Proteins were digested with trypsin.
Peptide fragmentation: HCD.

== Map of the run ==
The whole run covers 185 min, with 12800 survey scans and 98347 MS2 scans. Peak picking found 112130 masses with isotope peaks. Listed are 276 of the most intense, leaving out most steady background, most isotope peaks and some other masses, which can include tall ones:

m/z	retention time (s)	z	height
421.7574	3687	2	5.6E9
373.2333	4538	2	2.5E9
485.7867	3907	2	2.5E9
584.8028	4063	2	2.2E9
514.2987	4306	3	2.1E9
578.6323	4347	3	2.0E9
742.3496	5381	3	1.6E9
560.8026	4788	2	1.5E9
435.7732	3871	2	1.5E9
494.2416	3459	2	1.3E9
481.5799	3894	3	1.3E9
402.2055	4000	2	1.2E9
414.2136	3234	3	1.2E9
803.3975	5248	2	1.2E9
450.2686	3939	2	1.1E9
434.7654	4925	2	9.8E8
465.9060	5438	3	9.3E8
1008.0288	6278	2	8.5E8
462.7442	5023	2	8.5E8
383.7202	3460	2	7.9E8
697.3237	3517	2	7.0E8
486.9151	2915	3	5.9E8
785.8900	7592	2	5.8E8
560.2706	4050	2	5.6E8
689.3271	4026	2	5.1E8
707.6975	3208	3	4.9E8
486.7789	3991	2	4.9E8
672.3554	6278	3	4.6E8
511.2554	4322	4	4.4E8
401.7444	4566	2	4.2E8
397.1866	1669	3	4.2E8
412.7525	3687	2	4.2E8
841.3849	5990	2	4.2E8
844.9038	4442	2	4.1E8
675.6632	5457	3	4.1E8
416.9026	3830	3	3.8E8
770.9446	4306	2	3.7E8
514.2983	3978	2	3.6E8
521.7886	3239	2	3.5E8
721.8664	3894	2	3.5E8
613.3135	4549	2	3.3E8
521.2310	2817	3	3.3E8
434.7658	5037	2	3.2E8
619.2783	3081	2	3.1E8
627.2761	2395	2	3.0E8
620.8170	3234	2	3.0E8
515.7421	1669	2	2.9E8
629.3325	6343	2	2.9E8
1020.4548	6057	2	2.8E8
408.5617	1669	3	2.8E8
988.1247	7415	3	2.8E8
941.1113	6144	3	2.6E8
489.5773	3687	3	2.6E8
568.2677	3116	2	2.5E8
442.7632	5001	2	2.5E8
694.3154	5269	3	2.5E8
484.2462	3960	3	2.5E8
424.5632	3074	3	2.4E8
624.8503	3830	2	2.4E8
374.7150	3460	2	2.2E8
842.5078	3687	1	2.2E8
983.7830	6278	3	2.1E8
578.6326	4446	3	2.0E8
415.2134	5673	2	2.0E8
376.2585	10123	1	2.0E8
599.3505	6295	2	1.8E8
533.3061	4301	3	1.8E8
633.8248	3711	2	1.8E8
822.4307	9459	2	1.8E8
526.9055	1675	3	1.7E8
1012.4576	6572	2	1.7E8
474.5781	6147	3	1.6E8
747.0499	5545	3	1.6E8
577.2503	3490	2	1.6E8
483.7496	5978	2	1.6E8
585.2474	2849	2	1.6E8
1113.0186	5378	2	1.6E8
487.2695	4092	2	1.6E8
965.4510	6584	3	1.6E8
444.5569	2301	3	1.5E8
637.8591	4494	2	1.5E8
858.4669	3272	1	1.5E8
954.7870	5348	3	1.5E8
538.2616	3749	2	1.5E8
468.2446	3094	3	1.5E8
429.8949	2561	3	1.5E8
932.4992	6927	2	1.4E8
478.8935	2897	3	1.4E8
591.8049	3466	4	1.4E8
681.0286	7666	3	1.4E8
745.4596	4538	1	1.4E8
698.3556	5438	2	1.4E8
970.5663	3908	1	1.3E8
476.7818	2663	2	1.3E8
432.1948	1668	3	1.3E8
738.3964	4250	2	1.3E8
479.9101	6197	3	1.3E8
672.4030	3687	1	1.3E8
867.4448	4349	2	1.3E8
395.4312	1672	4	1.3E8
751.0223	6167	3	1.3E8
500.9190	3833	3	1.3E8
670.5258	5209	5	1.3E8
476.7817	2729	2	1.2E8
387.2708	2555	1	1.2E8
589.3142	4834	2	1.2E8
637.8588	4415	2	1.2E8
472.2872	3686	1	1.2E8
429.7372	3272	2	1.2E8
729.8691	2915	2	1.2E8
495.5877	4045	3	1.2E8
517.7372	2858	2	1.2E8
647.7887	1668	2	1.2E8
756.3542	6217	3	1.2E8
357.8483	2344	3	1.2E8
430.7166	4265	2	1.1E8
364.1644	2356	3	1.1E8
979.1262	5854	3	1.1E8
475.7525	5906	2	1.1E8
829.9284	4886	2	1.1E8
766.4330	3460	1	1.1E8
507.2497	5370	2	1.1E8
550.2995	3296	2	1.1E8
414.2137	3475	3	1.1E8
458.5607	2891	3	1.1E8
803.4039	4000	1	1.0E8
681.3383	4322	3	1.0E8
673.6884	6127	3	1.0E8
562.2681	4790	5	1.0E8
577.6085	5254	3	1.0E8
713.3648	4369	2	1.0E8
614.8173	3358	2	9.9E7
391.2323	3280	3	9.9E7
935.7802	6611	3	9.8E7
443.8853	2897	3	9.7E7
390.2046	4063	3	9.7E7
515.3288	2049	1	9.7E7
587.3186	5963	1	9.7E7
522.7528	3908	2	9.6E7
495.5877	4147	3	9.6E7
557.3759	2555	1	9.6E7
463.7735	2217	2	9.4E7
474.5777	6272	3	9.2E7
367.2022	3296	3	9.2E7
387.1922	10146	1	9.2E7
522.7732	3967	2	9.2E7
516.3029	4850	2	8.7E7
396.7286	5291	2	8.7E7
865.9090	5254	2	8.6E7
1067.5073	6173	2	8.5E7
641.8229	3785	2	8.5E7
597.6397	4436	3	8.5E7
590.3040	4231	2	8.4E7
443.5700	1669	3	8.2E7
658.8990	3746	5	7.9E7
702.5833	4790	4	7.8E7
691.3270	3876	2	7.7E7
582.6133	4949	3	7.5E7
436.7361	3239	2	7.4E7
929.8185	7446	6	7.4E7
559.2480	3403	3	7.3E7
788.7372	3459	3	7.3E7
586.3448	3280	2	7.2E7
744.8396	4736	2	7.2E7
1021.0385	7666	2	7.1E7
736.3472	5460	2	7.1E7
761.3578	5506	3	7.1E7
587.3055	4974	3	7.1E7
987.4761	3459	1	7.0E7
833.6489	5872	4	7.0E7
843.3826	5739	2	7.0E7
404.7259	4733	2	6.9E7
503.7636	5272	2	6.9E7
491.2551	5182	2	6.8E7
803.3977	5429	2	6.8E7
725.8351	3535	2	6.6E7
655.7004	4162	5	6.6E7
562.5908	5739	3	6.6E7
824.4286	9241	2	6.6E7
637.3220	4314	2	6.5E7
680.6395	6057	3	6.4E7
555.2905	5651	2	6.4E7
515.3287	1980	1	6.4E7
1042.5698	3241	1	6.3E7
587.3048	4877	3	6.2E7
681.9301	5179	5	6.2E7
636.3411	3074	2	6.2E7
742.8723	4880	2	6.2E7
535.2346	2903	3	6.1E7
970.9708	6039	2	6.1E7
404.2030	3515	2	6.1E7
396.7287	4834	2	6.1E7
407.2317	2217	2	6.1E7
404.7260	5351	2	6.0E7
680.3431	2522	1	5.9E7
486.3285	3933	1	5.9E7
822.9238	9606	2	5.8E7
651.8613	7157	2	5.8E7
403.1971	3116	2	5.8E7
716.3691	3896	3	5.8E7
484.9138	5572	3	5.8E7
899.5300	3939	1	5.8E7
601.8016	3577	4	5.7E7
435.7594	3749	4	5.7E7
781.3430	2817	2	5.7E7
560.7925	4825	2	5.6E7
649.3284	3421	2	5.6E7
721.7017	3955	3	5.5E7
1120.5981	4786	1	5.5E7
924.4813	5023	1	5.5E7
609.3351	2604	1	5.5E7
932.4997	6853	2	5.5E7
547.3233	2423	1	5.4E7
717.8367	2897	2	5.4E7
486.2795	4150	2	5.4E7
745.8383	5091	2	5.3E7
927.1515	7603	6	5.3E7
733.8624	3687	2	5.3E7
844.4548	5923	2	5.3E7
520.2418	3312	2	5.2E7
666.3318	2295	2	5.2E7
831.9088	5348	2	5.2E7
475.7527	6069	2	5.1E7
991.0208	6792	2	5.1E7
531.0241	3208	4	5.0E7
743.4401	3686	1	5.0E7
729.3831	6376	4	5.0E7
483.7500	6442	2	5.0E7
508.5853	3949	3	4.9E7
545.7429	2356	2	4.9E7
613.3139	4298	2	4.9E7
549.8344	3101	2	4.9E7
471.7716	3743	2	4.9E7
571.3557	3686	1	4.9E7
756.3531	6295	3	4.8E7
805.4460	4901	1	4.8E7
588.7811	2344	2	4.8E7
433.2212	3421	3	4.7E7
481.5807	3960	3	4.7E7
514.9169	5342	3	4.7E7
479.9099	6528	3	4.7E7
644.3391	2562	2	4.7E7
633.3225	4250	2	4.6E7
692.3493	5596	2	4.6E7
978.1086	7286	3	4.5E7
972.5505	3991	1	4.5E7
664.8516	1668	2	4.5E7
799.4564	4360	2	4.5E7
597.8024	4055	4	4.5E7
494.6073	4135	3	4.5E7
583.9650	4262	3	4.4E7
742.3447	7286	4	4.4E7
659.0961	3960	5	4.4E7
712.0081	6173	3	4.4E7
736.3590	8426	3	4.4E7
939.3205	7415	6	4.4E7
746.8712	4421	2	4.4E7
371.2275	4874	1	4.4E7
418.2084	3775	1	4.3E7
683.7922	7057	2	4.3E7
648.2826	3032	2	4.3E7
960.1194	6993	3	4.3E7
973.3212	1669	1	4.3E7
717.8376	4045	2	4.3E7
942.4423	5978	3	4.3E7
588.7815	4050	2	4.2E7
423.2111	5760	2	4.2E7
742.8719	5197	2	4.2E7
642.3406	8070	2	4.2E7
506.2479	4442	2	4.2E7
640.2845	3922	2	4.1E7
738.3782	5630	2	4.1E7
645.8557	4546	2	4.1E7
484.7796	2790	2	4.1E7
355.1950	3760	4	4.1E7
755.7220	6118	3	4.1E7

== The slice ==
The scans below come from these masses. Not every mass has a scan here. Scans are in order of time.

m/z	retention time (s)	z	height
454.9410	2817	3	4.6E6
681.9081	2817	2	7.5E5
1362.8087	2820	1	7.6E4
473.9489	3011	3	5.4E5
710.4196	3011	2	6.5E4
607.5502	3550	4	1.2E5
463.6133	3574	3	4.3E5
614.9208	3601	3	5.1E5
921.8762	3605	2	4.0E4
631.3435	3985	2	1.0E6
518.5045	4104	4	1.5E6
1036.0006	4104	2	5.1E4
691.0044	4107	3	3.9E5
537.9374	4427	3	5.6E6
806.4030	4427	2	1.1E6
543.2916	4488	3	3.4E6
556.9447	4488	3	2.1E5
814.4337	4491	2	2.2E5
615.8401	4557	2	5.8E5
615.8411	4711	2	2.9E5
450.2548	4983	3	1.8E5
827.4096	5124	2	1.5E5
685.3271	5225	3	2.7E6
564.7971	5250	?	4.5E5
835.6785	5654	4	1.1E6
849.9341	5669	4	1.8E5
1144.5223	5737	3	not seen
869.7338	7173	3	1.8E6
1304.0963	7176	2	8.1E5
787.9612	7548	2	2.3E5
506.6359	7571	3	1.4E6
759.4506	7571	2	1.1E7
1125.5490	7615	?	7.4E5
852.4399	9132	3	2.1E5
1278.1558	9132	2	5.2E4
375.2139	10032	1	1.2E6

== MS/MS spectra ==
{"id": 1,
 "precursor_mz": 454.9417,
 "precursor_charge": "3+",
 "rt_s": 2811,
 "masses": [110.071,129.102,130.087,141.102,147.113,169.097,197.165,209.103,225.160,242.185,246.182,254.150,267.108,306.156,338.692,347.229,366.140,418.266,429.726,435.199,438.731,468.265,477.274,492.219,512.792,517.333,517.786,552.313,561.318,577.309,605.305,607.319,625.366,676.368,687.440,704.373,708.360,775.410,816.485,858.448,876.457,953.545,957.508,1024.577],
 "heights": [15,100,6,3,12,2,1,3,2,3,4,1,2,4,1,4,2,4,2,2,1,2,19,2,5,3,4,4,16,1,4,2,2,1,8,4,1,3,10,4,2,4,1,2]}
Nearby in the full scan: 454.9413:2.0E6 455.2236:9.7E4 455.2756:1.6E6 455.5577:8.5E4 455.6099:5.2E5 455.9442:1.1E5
Peaks accounted for:
* 110.071 = imm H
* 129.102 = y1-H2O
* 130.087 = y1-NH3
* 141.102 = internal PA-CO
* 147.113 = y1
* 169.097 = internal PA
* 209.103 = internal AH
* 225.160 = b2-NH3
* 242.185 = b2
* 246.182 = y2
* 267.108 = internal HE
* 306.156 = internal PAH
* 338.692 = b6++
* 347.229 = y3
* 418.266 = y4
* 435.199 = internal PAHE
* 468.265 = y9-H2O++
* 477.274 = y9++
* 492.219 = internal PAHEG
* 512.792 = y10++
* 517.333 = y5
* 552.313 = y11-H2O++
* 561.318 = y11++
* 605.305 = internal PAHEGL
* 625.366 = y12++
* 687.440 = y7
* 816.485 = y8
* 953.545 = y9
* 1024.577 = y10
ID: LKPAHEGLVATVK (0.99)

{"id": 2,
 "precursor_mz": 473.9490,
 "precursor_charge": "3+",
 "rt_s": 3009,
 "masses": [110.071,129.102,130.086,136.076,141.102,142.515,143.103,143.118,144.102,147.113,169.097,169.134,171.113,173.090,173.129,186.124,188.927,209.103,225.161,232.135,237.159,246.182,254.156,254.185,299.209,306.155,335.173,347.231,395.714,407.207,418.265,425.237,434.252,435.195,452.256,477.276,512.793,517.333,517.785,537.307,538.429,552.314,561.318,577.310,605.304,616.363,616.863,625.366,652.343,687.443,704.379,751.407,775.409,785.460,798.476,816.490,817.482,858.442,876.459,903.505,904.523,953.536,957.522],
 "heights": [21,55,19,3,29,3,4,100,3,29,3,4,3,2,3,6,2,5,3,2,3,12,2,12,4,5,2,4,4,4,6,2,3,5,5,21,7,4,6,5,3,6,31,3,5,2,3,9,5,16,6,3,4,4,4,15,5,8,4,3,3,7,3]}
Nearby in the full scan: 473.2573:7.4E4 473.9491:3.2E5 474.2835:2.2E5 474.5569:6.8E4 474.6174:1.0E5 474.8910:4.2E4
Against scan 1, this peptide measures about 57.02 Da heavier. The peaks in common include that scan's y5, y7, y8, y9, y9++, y10++, y11++ and y12++. Shifted by that mass: scan 1's b2 to 299.209.
Peaks accounted for:
* 110.071 = imm H
* 129.102 = y1-H2O
* 130.086 = y1-NH3
* 141.102 = b2-H2O++
* 143.118 = a1
* 147.113 = y1
* 169.097 = internal PA
* 171.113 = b1
* 173.090 = internal AT
* 209.103 = internal AH
* 246.182 = y2
* 299.209 = b2
* 306.155 = internal PAH
* 347.231 = y3
* 395.714 = b7++
* 418.265 = y4
* 434.252 = internal KPAH
* 435.195 = internal PAHE
* 452.256 = b8++
* 477.276 = y9++
* 512.793 = y10++
* 517.333 = y5
* 537.307 = b10++
* 552.314 = y11-H2O++
* 561.318 = y11++
* 605.304 = internal PAHEGL
* 616.363 = y12-H2O++
* 616.863 = y12-NH3++
* 625.366 = y12++
* 687.443 = y7
* 798.476 = y8-H2O
* 816.490 = y8
* 903.505 = b8
* 953.536 = y9
ID: (+57.02)-LKPAHEGLVATVK (0.85); something unlisted (0.15)

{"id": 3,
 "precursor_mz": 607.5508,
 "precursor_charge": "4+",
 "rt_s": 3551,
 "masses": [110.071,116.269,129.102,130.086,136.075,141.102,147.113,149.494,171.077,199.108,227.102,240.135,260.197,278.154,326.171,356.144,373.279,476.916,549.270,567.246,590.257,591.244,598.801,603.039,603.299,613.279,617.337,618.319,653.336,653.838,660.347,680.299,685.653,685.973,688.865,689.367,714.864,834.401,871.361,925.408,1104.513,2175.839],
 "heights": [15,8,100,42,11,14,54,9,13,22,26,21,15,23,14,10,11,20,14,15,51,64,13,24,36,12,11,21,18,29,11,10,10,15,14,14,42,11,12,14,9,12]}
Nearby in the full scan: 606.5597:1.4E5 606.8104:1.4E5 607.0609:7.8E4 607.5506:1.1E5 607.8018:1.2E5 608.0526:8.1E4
Peaks accounted for:
* 129.102 = y1-H2O
* 130.086 = y1-NH3
* 147.113 = y1
* 199.108 = a2
* 227.102 = b2
* 260.197 = y2
* 326.171 = internal PEV
* 356.144 = b3
* 373.279 = y3
* 476.916 = y12+++
* 603.039 = precursor-H2O++++
* 603.299 = precursor-NH3++++
* 613.279 = b5
* 714.864 = y12++
* 871.361 = b7
ID: (+26.02)-EAEKEEEKPEVENDKEDLLK (0.40); something unlisted (0.60)

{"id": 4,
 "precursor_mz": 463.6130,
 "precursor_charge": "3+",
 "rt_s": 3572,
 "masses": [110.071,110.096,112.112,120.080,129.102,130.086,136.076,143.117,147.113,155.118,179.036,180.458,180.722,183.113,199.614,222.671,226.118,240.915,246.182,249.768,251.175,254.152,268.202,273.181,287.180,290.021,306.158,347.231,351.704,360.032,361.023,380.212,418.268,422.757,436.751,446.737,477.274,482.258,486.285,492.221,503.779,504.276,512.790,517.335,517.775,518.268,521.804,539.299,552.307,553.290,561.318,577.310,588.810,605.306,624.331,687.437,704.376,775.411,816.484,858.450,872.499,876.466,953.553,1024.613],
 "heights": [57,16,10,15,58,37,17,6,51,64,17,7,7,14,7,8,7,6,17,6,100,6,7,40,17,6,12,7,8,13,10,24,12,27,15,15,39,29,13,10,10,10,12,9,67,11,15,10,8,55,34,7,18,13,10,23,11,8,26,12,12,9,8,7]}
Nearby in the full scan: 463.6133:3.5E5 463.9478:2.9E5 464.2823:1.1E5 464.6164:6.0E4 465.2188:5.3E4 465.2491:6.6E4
Compared with scan 1, the neutral mass is about 26.01 Da heavier. The peaks in common include that scan's y4, y5, y7, y8, y9, y9++, y10++ and y11++. Moved by the same mass, divided by the ion's charge: scan 1's b2 to 268.202, b6++ to 351.704.
Peaks accounted for:
* 110.071 = imm H
* 112.112 = a1
* 129.102 = y1-H2O
* 130.086 = y1-NH3
* 147.113 = y1
* 246.182 = y2
* 251.175 = b2-NH3
* 268.202 = b2
* 287.180 = b5++
* 306.158 = internal PAH
* 347.231 = y3
* 351.704 = b6++
* 380.212 = b7++
* 418.268 = y4
* 436.751 = b8++
* 477.274 = y9++
* 486.285 = b9++
* 492.221 = internal PAHEG
* 503.779 = y10-H2O++
* 504.276 = y10-NH3++
* 512.790 = y10++
* 517.335 = y5
* 521.804 = b10++
* 552.307 = y11-H2O++
* 561.318 = y11++
* 605.306 = internal PAHEGL
* 687.437 = y7
* 816.484 = y8
* 872.499 = b8
* 953.553 = y9
ID: (+26.02)-LKPAHEGLVATVK (0.80); something unlisted (0.20)

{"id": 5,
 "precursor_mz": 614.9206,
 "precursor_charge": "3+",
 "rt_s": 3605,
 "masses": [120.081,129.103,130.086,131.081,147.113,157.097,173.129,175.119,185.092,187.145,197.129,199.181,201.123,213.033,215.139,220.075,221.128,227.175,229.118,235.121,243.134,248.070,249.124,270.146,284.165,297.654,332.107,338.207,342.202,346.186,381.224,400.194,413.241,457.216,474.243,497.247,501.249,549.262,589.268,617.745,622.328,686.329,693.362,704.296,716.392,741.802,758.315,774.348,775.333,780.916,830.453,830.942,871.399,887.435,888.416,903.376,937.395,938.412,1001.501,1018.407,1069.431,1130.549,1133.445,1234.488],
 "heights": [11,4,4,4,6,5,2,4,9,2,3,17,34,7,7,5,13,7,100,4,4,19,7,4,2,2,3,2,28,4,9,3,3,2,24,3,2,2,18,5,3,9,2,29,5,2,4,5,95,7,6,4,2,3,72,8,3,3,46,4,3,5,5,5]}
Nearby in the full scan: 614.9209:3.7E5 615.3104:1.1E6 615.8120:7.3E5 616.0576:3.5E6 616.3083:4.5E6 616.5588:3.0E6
Peaks accounted for:
* 120.081 = imm F
* 129.103 = y1-H2O
* 130.086 = y1-NH3
* 147.113 = y1
* 220.075 = a2
* 248.070 = b2
* 381.224 = y3
* 617.745 = y11++
* 622.328 = y6-CH4SO
* 686.329 = y6
* 741.802 = y13++
* 903.376 = y8
* 1018.407 = y9
* 1069.431 = y10-CH4SO
* 1234.488 = y11
ID: SC(+57.02)LTFTDDGC(+57.02)GM(+15.99)TPHK (0.90)

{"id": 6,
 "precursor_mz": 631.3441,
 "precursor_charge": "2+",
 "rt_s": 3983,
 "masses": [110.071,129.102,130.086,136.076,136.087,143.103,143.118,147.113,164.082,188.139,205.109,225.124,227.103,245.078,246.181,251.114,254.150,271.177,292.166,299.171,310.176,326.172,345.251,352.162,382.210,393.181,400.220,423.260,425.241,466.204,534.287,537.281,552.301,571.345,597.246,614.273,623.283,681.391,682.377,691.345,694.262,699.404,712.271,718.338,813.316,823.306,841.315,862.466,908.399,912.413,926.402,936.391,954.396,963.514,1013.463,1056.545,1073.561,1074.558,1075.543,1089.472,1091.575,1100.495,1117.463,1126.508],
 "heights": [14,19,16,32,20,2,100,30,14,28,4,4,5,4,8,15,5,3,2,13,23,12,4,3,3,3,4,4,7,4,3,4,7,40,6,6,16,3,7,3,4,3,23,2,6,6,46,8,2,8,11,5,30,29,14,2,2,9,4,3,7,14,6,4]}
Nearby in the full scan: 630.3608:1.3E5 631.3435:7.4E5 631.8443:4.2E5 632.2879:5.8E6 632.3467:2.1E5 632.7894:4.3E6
Peaks accounted for:
* 129.102 = y1-H2O
* 130.086 = y1-NH3
* 136.076 = imm Y
* 143.118 = a1
* 147.113 = y1
* 227.103 = internal PE
* 246.181 = y2
* 271.177 = a2
* 299.171 = b2
* 326.172 = internal PEV
* 345.251 = y3
* 382.210 = b3-H2O
* 393.181 = internal QTY
* 400.220 = b3
* 425.241 = internal PEVV
* 537.281 = y9-H2O++
* 571.345 = y5
* 681.391 = y6-H2O
* 682.377 = y6-NH3
* 691.345 = b5
* 699.404 = y6
* 862.466 = y7
* 963.514 = y8
* 1073.561 = y9-H2O
* 1074.558 = y9-NH3
* 1091.575 = y9
ID: (+57.02)-LQTYQPEVVK (0.90)

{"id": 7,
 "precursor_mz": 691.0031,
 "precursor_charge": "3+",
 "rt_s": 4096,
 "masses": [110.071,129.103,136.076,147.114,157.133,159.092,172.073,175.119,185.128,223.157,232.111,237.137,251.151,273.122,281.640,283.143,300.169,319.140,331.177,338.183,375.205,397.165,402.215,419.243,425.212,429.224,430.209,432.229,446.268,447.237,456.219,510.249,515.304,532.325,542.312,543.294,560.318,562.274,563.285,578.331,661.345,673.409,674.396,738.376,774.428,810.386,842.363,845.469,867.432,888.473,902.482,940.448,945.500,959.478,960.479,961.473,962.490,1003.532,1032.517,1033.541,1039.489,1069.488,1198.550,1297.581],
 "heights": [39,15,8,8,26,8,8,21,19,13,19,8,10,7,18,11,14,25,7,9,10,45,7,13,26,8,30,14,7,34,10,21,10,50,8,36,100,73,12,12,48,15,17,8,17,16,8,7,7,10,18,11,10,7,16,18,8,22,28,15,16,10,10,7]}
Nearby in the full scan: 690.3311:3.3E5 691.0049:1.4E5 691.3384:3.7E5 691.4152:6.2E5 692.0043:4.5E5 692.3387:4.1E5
Peaks accounted for:
* 110.071 = imm H
* 136.076 = imm Y
* 159.092 = imm W
* 172.073 = internal GN
* 175.119 = y1
* 223.157 = internal HI-CO
* 232.111 = a2
* 237.137 = internal VH
* 251.151 = internal HI
* 273.122 = y4-NH3++
* 281.640 = y4++
* 300.169 = internal IW
* 331.177 = y5++
* 338.183 = y2
* 397.165 = b3
* 425.212 = y3
* 456.219 = b7++
* 510.249 = b4
* 562.274 = y4
* 661.345 = y5
* 774.428 = y6
* 810.386 = b6
* 888.473 = y7
* 940.448 = b16-NH3++
* 945.500 = y8
* 1032.517 = y9
* 1039.489 = b8
* 1297.581 = b11
ID: C(+57.02)VHIWNTQSGNLVHSYR (0.99)

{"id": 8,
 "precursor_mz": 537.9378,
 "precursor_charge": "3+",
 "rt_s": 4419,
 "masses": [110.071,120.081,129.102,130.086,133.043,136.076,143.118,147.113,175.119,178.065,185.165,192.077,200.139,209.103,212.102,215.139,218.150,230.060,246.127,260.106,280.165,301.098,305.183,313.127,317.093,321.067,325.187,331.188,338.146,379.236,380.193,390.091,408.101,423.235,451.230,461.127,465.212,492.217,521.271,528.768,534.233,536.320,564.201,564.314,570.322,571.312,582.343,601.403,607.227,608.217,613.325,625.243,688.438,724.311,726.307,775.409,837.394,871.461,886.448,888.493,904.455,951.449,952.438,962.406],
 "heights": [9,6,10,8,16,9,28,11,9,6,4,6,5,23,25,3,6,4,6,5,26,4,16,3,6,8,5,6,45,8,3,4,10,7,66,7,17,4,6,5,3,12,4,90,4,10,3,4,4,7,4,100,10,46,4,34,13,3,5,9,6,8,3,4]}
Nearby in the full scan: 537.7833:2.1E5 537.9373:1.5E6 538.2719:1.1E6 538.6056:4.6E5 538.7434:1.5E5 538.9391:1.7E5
Peaks accounted for:
* 110.071 = imm H
* 129.102 = y1-H2O
* 130.086 = y1-NH3
* 133.043 = imm C(cam)
* 147.113 = y1
* 200.139 = y2-H2O
* 209.103 = b2
* 212.102 = internal PN
* 218.150 = y2
* 260.106 = internal VC(+57.02)
* 305.183 = y3
* 313.127 = y5++
* 321.067 = internal C(+57.02)C(+57.02)
* 325.187 = internal LPN
* 331.188 = b6++
* 338.146 = b3
* 380.193 = internal HEI
* 390.091 = internal C(+57.02)C(+57.02)S-H2O
* 408.101 = internal C(+57.02)C(+57.02)S
* 423.235 = a4
* 451.230 = b4
* 465.212 = y4
* 536.320 = a5
* 564.314 = b5
* 607.227 = y5-H2O
* 608.217 = y5-NH3
* 625.243 = y5
* 724.311 = y6
* 775.409 = b7
* 837.394 = y7
* 871.461 = b8-NH3
* 888.493 = b8
ID: AHEILPNLVC(+57.02)C(+57.02)SAK (0.99)

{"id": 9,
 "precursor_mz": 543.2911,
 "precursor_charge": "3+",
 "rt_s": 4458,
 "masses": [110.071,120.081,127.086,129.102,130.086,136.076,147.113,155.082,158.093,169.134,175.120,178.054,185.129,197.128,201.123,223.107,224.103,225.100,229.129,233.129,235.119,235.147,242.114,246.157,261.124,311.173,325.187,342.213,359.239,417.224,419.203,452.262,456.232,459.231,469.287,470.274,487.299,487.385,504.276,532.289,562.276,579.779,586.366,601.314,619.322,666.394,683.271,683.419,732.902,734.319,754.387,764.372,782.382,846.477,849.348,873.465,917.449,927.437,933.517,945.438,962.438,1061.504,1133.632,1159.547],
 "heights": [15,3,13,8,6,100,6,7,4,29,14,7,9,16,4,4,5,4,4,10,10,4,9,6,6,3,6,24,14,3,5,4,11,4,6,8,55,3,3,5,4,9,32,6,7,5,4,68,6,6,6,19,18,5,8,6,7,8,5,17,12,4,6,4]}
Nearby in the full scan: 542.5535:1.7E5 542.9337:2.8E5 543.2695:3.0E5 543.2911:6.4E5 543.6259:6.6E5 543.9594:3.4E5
Peaks accounted for:
* 110.071 = imm H
* 136.076 = imm Y
* 158.093 = y1-NH3
* 169.134 = internal PV-CO
* 175.120 = y1
* 185.129 = internal IA
* 197.128 = internal PV
* 201.123 = internal SL
* 225.100 = internal HS
* 229.129 = y2-NH3
* 233.129 = a2
* 235.119 = internal PH
* 246.157 = y2
* 261.124 = b2
* 325.187 = internal PVQ
* 342.213 = y6++
* 359.239 = y3
* 419.203 = internal PPHS
* 469.287 = y4-H2O
* 470.274 = y4-NH3
* 487.299 = y4
* 532.289 = internal PPHSL
* 562.276 = b10-H2O++
* 586.366 = y5
* 619.322 = internal PPHSLS
* 666.394 = y6-NH3
* 683.419 = y6
* 732.902 = y13++
* 754.387 = a7
* 764.372 = b7-H2O
* 782.382 = b7
* 846.477 = y7
* 917.449 = a8
* 927.437 = b8-H2O
* 933.517 = y8
* 945.438 = b8
* 1133.632 = y10
ID: YPPHSLSYPVQIAR (0.99)
Looks chimeric with: GPSLNPVLDYDHGSR, 3+, precursor 542.93. Ions: b2 155.082, b3 242.114, y4 456.232, y6 734.319, y7 849.348, y8 962.438, y9 1061.504

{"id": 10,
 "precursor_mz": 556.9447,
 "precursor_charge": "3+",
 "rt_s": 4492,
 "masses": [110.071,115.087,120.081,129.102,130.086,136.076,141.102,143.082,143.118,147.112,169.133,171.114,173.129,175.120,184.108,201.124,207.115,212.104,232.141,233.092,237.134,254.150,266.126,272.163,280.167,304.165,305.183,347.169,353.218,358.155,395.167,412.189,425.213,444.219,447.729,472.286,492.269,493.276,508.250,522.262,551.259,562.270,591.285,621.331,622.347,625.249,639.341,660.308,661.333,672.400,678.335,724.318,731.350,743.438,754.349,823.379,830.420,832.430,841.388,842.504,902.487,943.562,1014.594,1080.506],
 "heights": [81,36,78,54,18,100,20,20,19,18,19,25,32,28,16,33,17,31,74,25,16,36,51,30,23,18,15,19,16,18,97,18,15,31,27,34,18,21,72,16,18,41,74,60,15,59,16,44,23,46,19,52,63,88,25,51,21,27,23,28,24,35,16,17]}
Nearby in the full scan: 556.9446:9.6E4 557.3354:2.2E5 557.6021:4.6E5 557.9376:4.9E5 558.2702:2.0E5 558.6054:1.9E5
Relative to scan 8, the neutral mass is about 57.02 Da heavier. Shared peaks include that scan's y1, y3, y5 and y6. Shifted by that mass: scan 8's b2 to 266.126, b3 to 395.167, b4 to 508.250, b5 to 621.331, b7 to 832.430.
Peaks accounted for:
* 110.071 = imm H
* 129.102 = y1-H2O
* 130.086 = y1-NH3
* 147.112 = y1
* 201.124 = y2-NH3
* 266.126 = b2
* 305.183 = y3
* 395.167 = b3
* 493.276 = internal HEIL
* 508.250 = b4
* 551.259 = precursor-NH3+++
* 621.331 = b5
* 625.249 = y5
* 724.318 = y6
* 832.430 = b7
ID: (+57.02)-AHEILPNLVC(+57.02)C(+57.02)SAK (0.65); AH(+57.02)EILPNLVC(+57.02)C(+57.02)SAK (0.05); something unlisted (0.30)
Too few site-determining ions to place the modification firmly.

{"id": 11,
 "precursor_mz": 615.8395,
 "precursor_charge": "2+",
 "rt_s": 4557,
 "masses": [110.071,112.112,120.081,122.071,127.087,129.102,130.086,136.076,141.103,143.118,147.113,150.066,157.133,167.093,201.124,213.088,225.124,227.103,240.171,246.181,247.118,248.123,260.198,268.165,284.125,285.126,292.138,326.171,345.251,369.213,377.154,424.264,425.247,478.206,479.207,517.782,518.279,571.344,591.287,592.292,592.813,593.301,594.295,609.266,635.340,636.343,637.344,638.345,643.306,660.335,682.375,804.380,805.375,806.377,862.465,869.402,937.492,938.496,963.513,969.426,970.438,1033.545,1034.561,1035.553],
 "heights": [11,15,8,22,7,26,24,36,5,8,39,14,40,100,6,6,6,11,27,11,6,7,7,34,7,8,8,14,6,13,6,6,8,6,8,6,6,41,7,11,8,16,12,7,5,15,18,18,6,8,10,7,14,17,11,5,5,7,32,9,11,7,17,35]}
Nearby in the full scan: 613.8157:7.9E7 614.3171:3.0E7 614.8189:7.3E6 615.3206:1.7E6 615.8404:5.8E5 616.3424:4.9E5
Against scan 6, the neutral mass is about 31.01 Da lighter. Recurring here: scan 6's y1, y2, y3, y5, y7 and y8. Moved by the same mass: scan 6's b2 to 268.165, b3 to 369.213, b5 to 660.335.
Peaks accounted for:
* 112.112 = a1
* 129.102 = y1-H2O
* 130.086 = y1-NH3
* 136.076 = imm Y
* 147.113 = y1
* 240.171 = a2
* 246.181 = y2
* 268.165 = b2
* 326.171 = internal PEV
* 345.251 = y3
* 369.213 = b3
* 571.344 = y5
* 643.306 = b5-NH3
* 660.335 = b5
* 682.375 = y6-NH3
* 862.465 = y7
* 869.402 = b7-NH3
* 963.513 = y8
ID: (+26.02)-LQTYQPEVVK (0.90)

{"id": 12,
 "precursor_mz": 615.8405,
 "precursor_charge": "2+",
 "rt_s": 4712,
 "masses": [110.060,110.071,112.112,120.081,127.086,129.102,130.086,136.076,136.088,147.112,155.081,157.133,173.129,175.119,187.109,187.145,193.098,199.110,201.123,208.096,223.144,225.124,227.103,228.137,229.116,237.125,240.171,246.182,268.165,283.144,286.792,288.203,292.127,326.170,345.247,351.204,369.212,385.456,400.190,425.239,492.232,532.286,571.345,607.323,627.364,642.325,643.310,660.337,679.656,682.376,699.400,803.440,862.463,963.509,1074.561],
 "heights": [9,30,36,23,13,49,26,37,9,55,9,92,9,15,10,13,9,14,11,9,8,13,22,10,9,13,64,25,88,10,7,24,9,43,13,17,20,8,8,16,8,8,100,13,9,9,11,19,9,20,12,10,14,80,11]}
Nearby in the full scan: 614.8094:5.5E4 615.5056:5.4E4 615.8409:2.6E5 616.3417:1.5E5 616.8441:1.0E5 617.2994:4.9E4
The same precursor as scan 11, but 3 min later. The peaks in common include that scan's b3, b5, y1, y2, y3, y5, y7 and y8.
Peaks accounted for:
* 112.112 = a1
* 129.102 = y1-H2O
* 130.086 = y1-NH3
* 136.076 = imm Y
* 147.112 = y1
* 201.123 = internal EV-CO
* 227.103 = internal PE
* 229.116 = internal EV
* 240.171 = a2
* 246.182 = y2
* 268.165 = b2
* 292.127 = internal YQ
* 326.170 = internal PEV
* 345.247 = y3
* 351.204 = b3-H2O
* 369.212 = b3
* 425.239 = internal PEVV
* 571.345 = y5
* 607.323 = precursor-NH3++
* 642.325 = b5-H2O
* 643.310 = b5-NH3
* 660.337 = b5
* 682.376 = y6-NH3
* 699.400 = y6
* 862.463 = y7
* 963.509 = y8
* 1074.561 = y9-NH3
ID: (+26.02)-LQTYQPEVVK (0.85); something unlisted (0.15)

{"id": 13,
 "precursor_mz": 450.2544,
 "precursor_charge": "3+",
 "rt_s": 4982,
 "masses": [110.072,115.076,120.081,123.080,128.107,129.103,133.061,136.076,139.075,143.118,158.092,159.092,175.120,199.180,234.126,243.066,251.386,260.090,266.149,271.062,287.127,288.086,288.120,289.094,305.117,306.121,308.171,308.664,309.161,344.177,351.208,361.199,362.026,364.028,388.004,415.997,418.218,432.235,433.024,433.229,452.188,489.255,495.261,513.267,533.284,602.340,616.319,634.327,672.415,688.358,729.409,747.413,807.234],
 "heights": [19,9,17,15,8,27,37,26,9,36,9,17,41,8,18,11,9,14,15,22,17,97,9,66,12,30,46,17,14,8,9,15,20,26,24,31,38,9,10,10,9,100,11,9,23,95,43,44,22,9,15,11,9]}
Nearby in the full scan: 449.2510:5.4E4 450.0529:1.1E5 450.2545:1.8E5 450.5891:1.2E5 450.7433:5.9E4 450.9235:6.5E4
Peaks accounted for:
* 110.072 = imm H
* 143.118 = a1
* 158.092 = y1-NH3
* 159.092 = imm W
* 175.120 = y1
* 308.171 = b2
* 308.664 = b5-H2O++
* 361.199 = y2
* 418.218 = y3
* 489.255 = y4
* 533.284 = b4
* 602.340 = y5
* 616.319 = b5-H2O
* 634.327 = b5
* 729.409 = b6-H2O
* 747.413 = b6
ID: (+57.02)-IHPQTIIAGWR (0.70); something unlisted (0.30)

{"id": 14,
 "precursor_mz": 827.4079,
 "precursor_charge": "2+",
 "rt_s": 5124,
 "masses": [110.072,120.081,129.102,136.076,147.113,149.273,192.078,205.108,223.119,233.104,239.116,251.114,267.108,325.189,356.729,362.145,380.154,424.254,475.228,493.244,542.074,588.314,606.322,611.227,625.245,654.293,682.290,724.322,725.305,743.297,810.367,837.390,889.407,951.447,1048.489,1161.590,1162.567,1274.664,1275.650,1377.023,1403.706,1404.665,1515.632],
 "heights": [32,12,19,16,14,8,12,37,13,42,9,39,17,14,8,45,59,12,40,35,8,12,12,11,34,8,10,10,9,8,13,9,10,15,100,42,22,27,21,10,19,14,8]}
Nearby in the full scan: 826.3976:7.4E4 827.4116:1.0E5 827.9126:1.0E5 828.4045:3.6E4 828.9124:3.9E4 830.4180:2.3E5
Compared with scan 8, this peptide measures about 42.01 Da heavier. The peaks in common include that scan's y1, y5, y6 and y7. Moved by the same mass: scan 8's b2 to 251.114, b3 to 380.154, b4 to 493.244, b5 to 606.322.
Peaks accounted for:
* 110.072 = imm H
* 129.102 = y1-H2O
* 147.113 = y1
* 223.119 = a2
* 233.104 = b2-H2O
* 239.116 = internal HE-CO
* 251.114 = b2
* 267.108 = internal HE
* 325.189 = internal LPN
* 362.145 = b3-H2O
* 380.154 = b3
* 424.254 = internal PNLV
* 475.228 = b4-H2O
* 493.244 = b4
* 588.314 = b5-H2O
* 606.322 = b5
* 625.245 = y5
* 724.322 = y6
* 837.390 = y7
* 951.447 = y8
* 1048.489 = y9
* 1161.590 = y10
* 1274.664 = y11
* 1403.706 = y12
ID: (+42.01)-AHEILPNLVC(+57.02)C(+57.02)SAK (0.80); something unlisted (0.20)

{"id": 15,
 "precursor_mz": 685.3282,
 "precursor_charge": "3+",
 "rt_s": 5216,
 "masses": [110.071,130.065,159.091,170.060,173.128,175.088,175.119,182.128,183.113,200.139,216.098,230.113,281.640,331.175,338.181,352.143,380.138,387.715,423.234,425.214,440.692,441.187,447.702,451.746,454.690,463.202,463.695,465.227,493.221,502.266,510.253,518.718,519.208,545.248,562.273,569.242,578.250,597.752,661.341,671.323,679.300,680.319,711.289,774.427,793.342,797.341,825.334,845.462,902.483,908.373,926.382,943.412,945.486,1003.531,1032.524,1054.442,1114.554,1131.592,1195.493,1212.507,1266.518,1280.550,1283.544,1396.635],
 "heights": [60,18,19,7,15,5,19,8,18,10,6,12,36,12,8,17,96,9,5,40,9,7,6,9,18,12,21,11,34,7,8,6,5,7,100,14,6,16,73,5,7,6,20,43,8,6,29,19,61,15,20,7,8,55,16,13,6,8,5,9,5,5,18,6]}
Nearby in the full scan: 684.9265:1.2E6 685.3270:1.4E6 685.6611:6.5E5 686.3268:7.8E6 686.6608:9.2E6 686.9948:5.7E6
Compared with scan 7, this peptide measures about 17.02 Da lighter. Shared peaks include scan 7's y3, y4, y4++, y5, y5++, y6, y8 and y9. Moved by the same mass, divided by the ion's charge: scan 7's b3 to 380.138, b4 to 493.221, b7++ to 447.702, b11 to 1280.550.
Peaks accounted for:
* 110.071 = imm H
* 159.091 = imm W
* 175.119 = y1
* 216.098 = internal NT
* 230.113 = internal TQ
* 281.640 = y4++
* 331.175 = y5++
* 338.181 = y2
* 352.143 = a3
* 380.138 = b3
* 387.715 = y6++
* 425.214 = y3
* 447.702 = b7++
* 465.227 = a4
* 493.221 = b4
* 545.248 = y4-NH3
* 562.273 = y4
* 661.341 = y5
* 679.300 = b5
* 774.427 = y6
* 793.342 = b6
* 945.486 = y8
* 1032.524 = y9
* 1280.550 = b11
ID: C(+39.99)VHIWNTQSGNLVHSYR (0.70); something unlisted (0.30)

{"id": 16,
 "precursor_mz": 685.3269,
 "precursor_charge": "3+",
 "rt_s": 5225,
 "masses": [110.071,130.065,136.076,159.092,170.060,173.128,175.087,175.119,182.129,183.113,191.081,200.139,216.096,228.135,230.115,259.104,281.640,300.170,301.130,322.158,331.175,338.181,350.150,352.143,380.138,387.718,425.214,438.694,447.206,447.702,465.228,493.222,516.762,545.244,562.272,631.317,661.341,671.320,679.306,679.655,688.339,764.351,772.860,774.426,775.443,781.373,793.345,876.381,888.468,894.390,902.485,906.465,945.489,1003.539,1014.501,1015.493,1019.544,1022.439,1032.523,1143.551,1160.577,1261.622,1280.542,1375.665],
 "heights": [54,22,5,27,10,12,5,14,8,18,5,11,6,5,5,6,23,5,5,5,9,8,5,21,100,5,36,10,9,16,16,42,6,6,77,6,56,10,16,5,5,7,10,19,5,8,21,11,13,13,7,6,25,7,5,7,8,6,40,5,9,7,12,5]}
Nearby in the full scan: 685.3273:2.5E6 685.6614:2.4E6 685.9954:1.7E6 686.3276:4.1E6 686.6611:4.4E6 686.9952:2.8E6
Relative to scan 7, this peptide measures about 17.03 Da lighter. Shared peaks include that scan's y4, y4++, y5, y5++, y6, y7, y8 and y9. Shifted by that mass, divided by the ion's charge: scan 7's b3 to 380.138, b4 to 493.222, b6 to 793.345, b7++ to 447.702, b8 to 1022.439.
Peaks accounted for:
* 110.071 = imm H
* 136.076 = imm Y
* 159.092 = imm W
* 175.119 = y1
* 200.139 = internal NL-CO
* 216.096 = internal NT
* 228.135 = internal NL
* 230.115 = internal TQ
* 259.104 = internal SGN
* 281.640 = y4++
* 300.170 = internal IW
* 301.130 = internal WN
* 331.175 = y5++
* 338.181 = y2
* 352.143 = a3
* 380.138 = b3
* 387.718 = y6++
* 425.214 = y3
* 438.694 = b7-H2O++
* 447.702 = b7++
* 465.228 = a4
* 493.222 = b4
* 516.762 = y9++
* 545.244 = y4-NH3
* 562.272 = y4
* 631.317 = y11++
* 661.341 = y5
* 679.306 = b5
* 679.655 = precursor-NH3+++
* 688.339 = y12++
* 772.860 = y13-NH3++
* 774.426 = y6
* 781.373 = y13++
* 793.345 = b6
* 876.381 = b7-H2O
* 888.468 = y7
* 894.390 = b7
* 945.489 = y8
* 1014.501 = y9-H2O
* 1015.493 = y9-NH3
* 1022.439 = b8
* 1032.523 = y9
* 1143.551 = y10-NH3
* 1160.577 = y10
* 1261.622 = y11
* 1280.542 = b11
* 1375.665 = y12
ID: C(+39.99)VHIWNTQSGNLVHSYR (0.70); something unlisted (0.30)

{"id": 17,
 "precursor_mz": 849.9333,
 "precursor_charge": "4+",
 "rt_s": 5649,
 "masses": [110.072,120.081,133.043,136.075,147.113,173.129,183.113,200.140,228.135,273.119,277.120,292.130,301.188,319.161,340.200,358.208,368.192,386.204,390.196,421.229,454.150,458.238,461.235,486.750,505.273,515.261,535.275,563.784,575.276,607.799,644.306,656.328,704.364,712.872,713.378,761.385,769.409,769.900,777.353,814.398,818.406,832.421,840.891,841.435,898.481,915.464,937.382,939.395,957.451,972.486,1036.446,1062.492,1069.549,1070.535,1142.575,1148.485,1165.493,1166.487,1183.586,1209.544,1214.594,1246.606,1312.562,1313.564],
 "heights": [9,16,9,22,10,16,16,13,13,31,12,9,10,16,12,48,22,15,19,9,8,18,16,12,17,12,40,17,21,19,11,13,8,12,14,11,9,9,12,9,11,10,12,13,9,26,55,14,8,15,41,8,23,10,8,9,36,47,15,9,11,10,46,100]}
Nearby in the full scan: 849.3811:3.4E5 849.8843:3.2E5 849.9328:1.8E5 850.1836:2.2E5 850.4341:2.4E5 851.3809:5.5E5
Peaks accounted for:
* 120.081 = imm F
* 133.043 = imm C(cam)
* 136.075 = imm Y
* 147.113 = y1
* 301.188 = y3
* 421.229 = b6++
* 458.238 = y10++
* 486.750 = y11++
* 535.275 = y12++
* 563.784 = y13++
* 607.799 = b9++
* 656.328 = b10++
* 704.364 = y7
* 712.872 = b11++
* 713.378 = b11++ M+1
* 761.385 = y8
* 769.409 = b12++
* 818.406 = y9
* 832.421 = b14-H2O++
* 841.435 = b14++
* 915.464 = y10
* 972.486 = y11
* 1069.549 = y12
* 1183.586 = y14
* 1214.594 = b9
ID: RK(+57.02)ELEQVC(+57.02)NPIISGLYQGAGGPGPGGFGAQGPK (0.25); (+57.02)-RKELEQVC(+57.02)NPIISGLYQGAGGPGPGGFGAQGPK (0.25); RKE(+57.02)LEQVC(+57.02)NPIISGLYQGAGGPGPGGFGAQGPK (0.10); RKELE(+57.02)QVC(+57.02)NPIISGLYQGAGGPGPGGFGAQGPK (0.10); something unlisted (0.30)
Too few site-determining ions to place the modification firmly.

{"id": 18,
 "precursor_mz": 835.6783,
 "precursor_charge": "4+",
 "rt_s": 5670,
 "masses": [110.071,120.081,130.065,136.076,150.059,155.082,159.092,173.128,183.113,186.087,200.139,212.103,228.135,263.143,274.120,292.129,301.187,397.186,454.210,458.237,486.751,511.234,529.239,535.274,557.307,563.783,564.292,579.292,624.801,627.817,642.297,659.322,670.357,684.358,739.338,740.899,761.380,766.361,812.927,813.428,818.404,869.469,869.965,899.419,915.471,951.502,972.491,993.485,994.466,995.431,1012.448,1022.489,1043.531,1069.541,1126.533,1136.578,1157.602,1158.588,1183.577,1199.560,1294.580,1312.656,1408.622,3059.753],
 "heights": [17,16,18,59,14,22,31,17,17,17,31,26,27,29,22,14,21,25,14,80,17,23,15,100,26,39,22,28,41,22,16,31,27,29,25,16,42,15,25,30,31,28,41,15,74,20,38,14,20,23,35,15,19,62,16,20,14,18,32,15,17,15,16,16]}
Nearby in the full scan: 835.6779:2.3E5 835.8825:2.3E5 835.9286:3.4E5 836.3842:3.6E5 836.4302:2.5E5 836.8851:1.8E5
Peaks accounted for:
* 120.081 = imm F
* 136.076 = imm Y
* 155.082 = internal GP
* 186.087 = internal QG
* 200.139 = internal QV-CO
* 212.103 = internal NP
* 228.135 = internal QV
* 292.129 = internal YQ
* 301.187 = y3
* 458.237 = y10++
* 486.751 = y11++
* 535.274 = y12++
* 557.307 = y6
* 563.783 = y13++
* 579.292 = b9++
* 627.817 = b10++
* 684.358 = b11++
* 740.899 = b12++
* 812.927 = b14++
* 813.428 = b14++ M+1
* 818.404 = y9
* 869.469 = b15++
* 869.965 = b15++ M+1
* 915.471 = y10
* 972.491 = y11
* 1043.531 = b8
* 1069.541 = y12
* 1183.577 = y14
ID: RKELEQVC(+57.02)NPIISGLYQGAGGPGPGGFGAQGPK (0.99)

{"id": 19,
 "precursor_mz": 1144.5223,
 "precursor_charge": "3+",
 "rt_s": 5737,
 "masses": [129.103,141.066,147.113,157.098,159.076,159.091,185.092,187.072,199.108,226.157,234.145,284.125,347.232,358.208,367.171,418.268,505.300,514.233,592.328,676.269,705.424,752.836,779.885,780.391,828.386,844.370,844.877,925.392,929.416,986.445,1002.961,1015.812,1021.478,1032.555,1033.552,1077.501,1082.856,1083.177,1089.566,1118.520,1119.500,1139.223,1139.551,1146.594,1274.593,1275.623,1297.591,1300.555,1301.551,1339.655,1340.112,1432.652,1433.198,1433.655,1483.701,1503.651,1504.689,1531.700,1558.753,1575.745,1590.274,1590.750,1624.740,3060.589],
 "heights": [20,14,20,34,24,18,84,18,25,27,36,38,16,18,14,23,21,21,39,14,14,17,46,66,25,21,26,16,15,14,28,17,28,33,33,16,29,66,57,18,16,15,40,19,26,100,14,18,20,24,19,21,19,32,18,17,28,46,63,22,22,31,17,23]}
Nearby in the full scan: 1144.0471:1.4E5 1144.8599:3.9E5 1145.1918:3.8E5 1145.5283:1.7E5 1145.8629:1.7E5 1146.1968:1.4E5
Peaks accounted for:
* 129.103 = y1-H2O
* 147.113 = y1
* 159.076 = a2
* 159.091 = imm W
* 187.072 = b2
* 234.145 = y2
* 284.125 = b3
* 347.232 = y3
* 418.268 = y4
* 505.300 = y5
* 514.233 = internal PTWE
* 592.328 = y6
* 705.424 = y7
* 779.885 = y16++
* 780.391 = y16++ M+1
* 828.386 = y17-H2O++
* 929.416 = y19-H2O++
* 1032.555 = y10
* 1033.552 = y10 M+1
* 1089.566 = y11
* 1274.593 = y25++
* 1275.623 = y13
* 1558.753 = y16
ID: GEPSPTWESNITEKDSDPADGEGPETLSSALSK (0.90)

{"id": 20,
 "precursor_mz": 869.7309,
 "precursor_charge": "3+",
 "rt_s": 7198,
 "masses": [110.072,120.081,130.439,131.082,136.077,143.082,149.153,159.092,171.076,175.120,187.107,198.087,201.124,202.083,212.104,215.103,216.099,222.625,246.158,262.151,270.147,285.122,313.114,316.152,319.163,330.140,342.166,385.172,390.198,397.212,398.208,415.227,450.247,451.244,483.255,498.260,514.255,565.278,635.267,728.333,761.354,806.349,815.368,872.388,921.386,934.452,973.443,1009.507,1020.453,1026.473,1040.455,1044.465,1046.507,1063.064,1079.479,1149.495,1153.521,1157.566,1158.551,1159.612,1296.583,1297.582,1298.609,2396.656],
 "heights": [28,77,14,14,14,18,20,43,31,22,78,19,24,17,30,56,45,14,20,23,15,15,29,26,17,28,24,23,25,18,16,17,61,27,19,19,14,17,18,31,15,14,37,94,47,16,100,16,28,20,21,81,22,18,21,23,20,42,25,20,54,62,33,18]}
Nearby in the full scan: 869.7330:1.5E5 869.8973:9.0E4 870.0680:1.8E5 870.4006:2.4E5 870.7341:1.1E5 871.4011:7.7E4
Peaks accounted for:
* 120.081 = imm F
* 136.077 = imm Y
* 159.092 = imm W
* 175.120 = y1
* 187.107 = a2
* 215.103 = b2
* 246.158 = y2
* 316.152 = b3
* 385.172 = b4-H2O
* 450.247 = y4
* 498.260 = b5-H2O
* 565.278 = y5
* 728.333 = y6
* 815.368 = y7
* 872.388 = y8
* 1026.473 = y10-CH4SO
* 1298.609 = y12-H2O
ID: DVTSLDWNSDGTLLAM(+15.99)GSYDGFAR (0.90)

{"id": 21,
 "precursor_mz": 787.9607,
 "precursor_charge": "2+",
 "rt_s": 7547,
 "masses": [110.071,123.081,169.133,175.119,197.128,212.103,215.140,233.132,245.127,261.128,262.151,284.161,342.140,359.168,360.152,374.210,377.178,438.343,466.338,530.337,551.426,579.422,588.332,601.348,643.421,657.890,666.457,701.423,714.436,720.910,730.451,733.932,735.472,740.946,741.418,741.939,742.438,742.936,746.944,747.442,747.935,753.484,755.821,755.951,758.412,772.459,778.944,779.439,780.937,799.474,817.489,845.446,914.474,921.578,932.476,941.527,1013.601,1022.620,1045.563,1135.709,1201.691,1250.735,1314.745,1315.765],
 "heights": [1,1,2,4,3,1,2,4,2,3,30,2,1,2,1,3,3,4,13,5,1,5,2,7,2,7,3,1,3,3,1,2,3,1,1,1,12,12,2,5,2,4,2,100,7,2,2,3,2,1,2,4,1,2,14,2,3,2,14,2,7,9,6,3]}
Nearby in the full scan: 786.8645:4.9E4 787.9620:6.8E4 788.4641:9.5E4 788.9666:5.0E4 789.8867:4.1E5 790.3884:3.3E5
Peaks accounted for:
* 197.128 = b2-H2O
* 215.140 = b2
* 284.161 = b3-H2O
* 588.332 = y5
* 701.423 = y6
* 772.459 = y7
* 1013.601 = y10
ID: LTSFIGAIAIGD(+57.02)LVK (0.35); something unlisted (0.65)

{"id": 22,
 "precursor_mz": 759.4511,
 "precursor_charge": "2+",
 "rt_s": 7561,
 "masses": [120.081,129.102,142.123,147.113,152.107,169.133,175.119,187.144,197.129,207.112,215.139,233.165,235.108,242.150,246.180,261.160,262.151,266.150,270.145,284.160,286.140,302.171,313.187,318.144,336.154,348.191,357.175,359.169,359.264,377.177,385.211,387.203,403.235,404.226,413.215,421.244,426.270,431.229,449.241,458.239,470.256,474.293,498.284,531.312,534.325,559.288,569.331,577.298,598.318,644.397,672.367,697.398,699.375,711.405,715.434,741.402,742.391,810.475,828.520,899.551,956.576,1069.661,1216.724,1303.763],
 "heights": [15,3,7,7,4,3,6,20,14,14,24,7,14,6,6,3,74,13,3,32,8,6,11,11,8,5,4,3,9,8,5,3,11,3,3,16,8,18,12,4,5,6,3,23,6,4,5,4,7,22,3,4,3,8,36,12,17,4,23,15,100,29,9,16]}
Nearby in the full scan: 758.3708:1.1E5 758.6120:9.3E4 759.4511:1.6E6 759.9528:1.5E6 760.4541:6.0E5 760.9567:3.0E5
Peaks accounted for:
* 120.081 = imm F
* 129.102 = y1-H2O
* 147.113 = y1
* 187.144 = a2
* 197.129 = b2-H2O
* 207.112 = internal SF-CO
* 215.139 = b2
* 233.165 = internal FI-CO
* 235.108 = internal SF
* 242.150 = internal IGA
* 246.180 = y2
* 261.160 = internal FI
* 284.160 = b3-H2O
* 286.140 = internal IGD
* 302.171 = b3
* 313.187 = internal GAIA
* 318.144 = internal TSF-H2O
* 336.154 = internal TSF
* 348.191 = internal SFI
* 357.175 = internal AIGD
* 359.264 = y3
* 421.244 = a4
* 431.229 = b4-H2O
* 449.241 = b4
* 474.293 = y4
* 531.312 = y5
* 644.397 = y6
* 672.367 = b7-H2O
* 715.434 = y7
* 828.520 = y8
* 899.551 = y9
* 956.576 = y10
* 1069.661 = y11
* 1216.724 = y12
* 1303.763 = y13
ID: LTSFIGAIAIGDLVK (0.99)

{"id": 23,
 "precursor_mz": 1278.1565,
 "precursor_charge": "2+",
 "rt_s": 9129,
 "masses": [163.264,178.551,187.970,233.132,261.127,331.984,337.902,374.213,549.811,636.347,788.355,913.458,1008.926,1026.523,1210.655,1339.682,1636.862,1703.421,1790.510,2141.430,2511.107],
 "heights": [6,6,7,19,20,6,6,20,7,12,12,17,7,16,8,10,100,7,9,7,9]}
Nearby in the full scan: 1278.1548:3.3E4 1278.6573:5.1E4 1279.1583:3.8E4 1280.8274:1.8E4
Peaks accounted for:
* 233.132 = a2
* 261.127 = b2
* 374.213 = b3
* 636.347 = y5
* 788.355 = b7-H2O
* 913.458 = y7
* 1026.523 = y8
* 1210.655 = y10
* 1339.682 = y11
* 1636.862 = y14
ID: M(+15.99)IITEDSLPSLEAILNYSIFNR (0.90)

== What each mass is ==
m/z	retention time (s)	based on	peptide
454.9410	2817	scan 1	LKPAHEGLVATVK
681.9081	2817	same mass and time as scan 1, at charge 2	LKPAHEGLVATVK
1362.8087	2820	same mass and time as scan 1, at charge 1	LKPAHEGLVATVK
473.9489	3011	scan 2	(+57.02)-LKPAHEGLVATVK
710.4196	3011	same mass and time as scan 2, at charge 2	(+57.02)-LKPAHEGLVATVK
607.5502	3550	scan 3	(+26.02)-EAEKEEEKPEVENDKEDLLK (only a guess)
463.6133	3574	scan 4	(+26.02)-LKPAHEGLVATVK (uncertain)
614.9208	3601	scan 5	SC(+57.02)LTFTDDGC(+57.02)GM(+15.99)TPHK
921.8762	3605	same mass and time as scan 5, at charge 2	SC(+57.02)LTFTDDGC(+57.02)GM(+15.99)TPHK
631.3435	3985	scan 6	(+57.02)-LQTYQPEVVK
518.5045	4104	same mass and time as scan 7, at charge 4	C(+57.02)VHIWNTQSGNLVHSYR
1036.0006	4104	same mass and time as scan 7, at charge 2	C(+57.02)VHIWNTQSGNLVHSYR
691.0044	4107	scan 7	C(+57.02)VHIWNTQSGNLVHSYR
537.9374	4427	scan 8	AHEILPNLVC(+57.02)C(+57.02)SAK
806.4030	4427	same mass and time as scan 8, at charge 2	AHEILPNLVC(+57.02)C(+57.02)SAK
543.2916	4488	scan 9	YPPHSLSYPVQIAR
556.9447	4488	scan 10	(+57.02)-AHEILPNLVC(+57.02)C(+57.02)SAK (uncertain)
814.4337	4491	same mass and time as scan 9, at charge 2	YPPHSLSYPVQIAR
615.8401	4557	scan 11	(+26.02)-LQTYQPEVVK
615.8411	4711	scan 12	(+26.02)-LQTYQPEVVK
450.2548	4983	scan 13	(+57.02)-IHPQTIIAGWR (uncertain)
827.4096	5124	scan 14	(+42.01)-AHEILPNLVC(+57.02)C(+57.02)SAK (uncertain)
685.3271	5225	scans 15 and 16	C(+39.99)VHIWNTQSGNLVHSYR (uncertain)
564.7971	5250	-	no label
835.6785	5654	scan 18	RKELEQVC(+57.02)NPIISGLYQGAGGPGPGGFGAQGPK
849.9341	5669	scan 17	RK(+57.02)ELEQVC(+57.02)NPIISGLYQGAGGPGPGGFGAQGPK (only a guess)
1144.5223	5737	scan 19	GEPSPTWESNITEKDSDPADGEGPETLSSALSK
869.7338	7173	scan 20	DVTSLDWNSDGTLLAM(+15.99)GSYDGFAR
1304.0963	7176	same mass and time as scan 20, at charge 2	DVTSLDWNSDGTLLAM(+15.99)GSYDGFAR
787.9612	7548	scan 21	LTSFIGAIAIGD(+57.02)LVK (only a guess)
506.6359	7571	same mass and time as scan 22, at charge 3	LTSFIGAIAIGDLVK
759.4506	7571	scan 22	LTSFIGAIAIGDLVK
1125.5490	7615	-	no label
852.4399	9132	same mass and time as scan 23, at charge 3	M(+15.99)IITEDSLPSLEAILNYSIFNR
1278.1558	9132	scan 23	M(+15.99)IITEDSLPSLEAILNYSIFNR
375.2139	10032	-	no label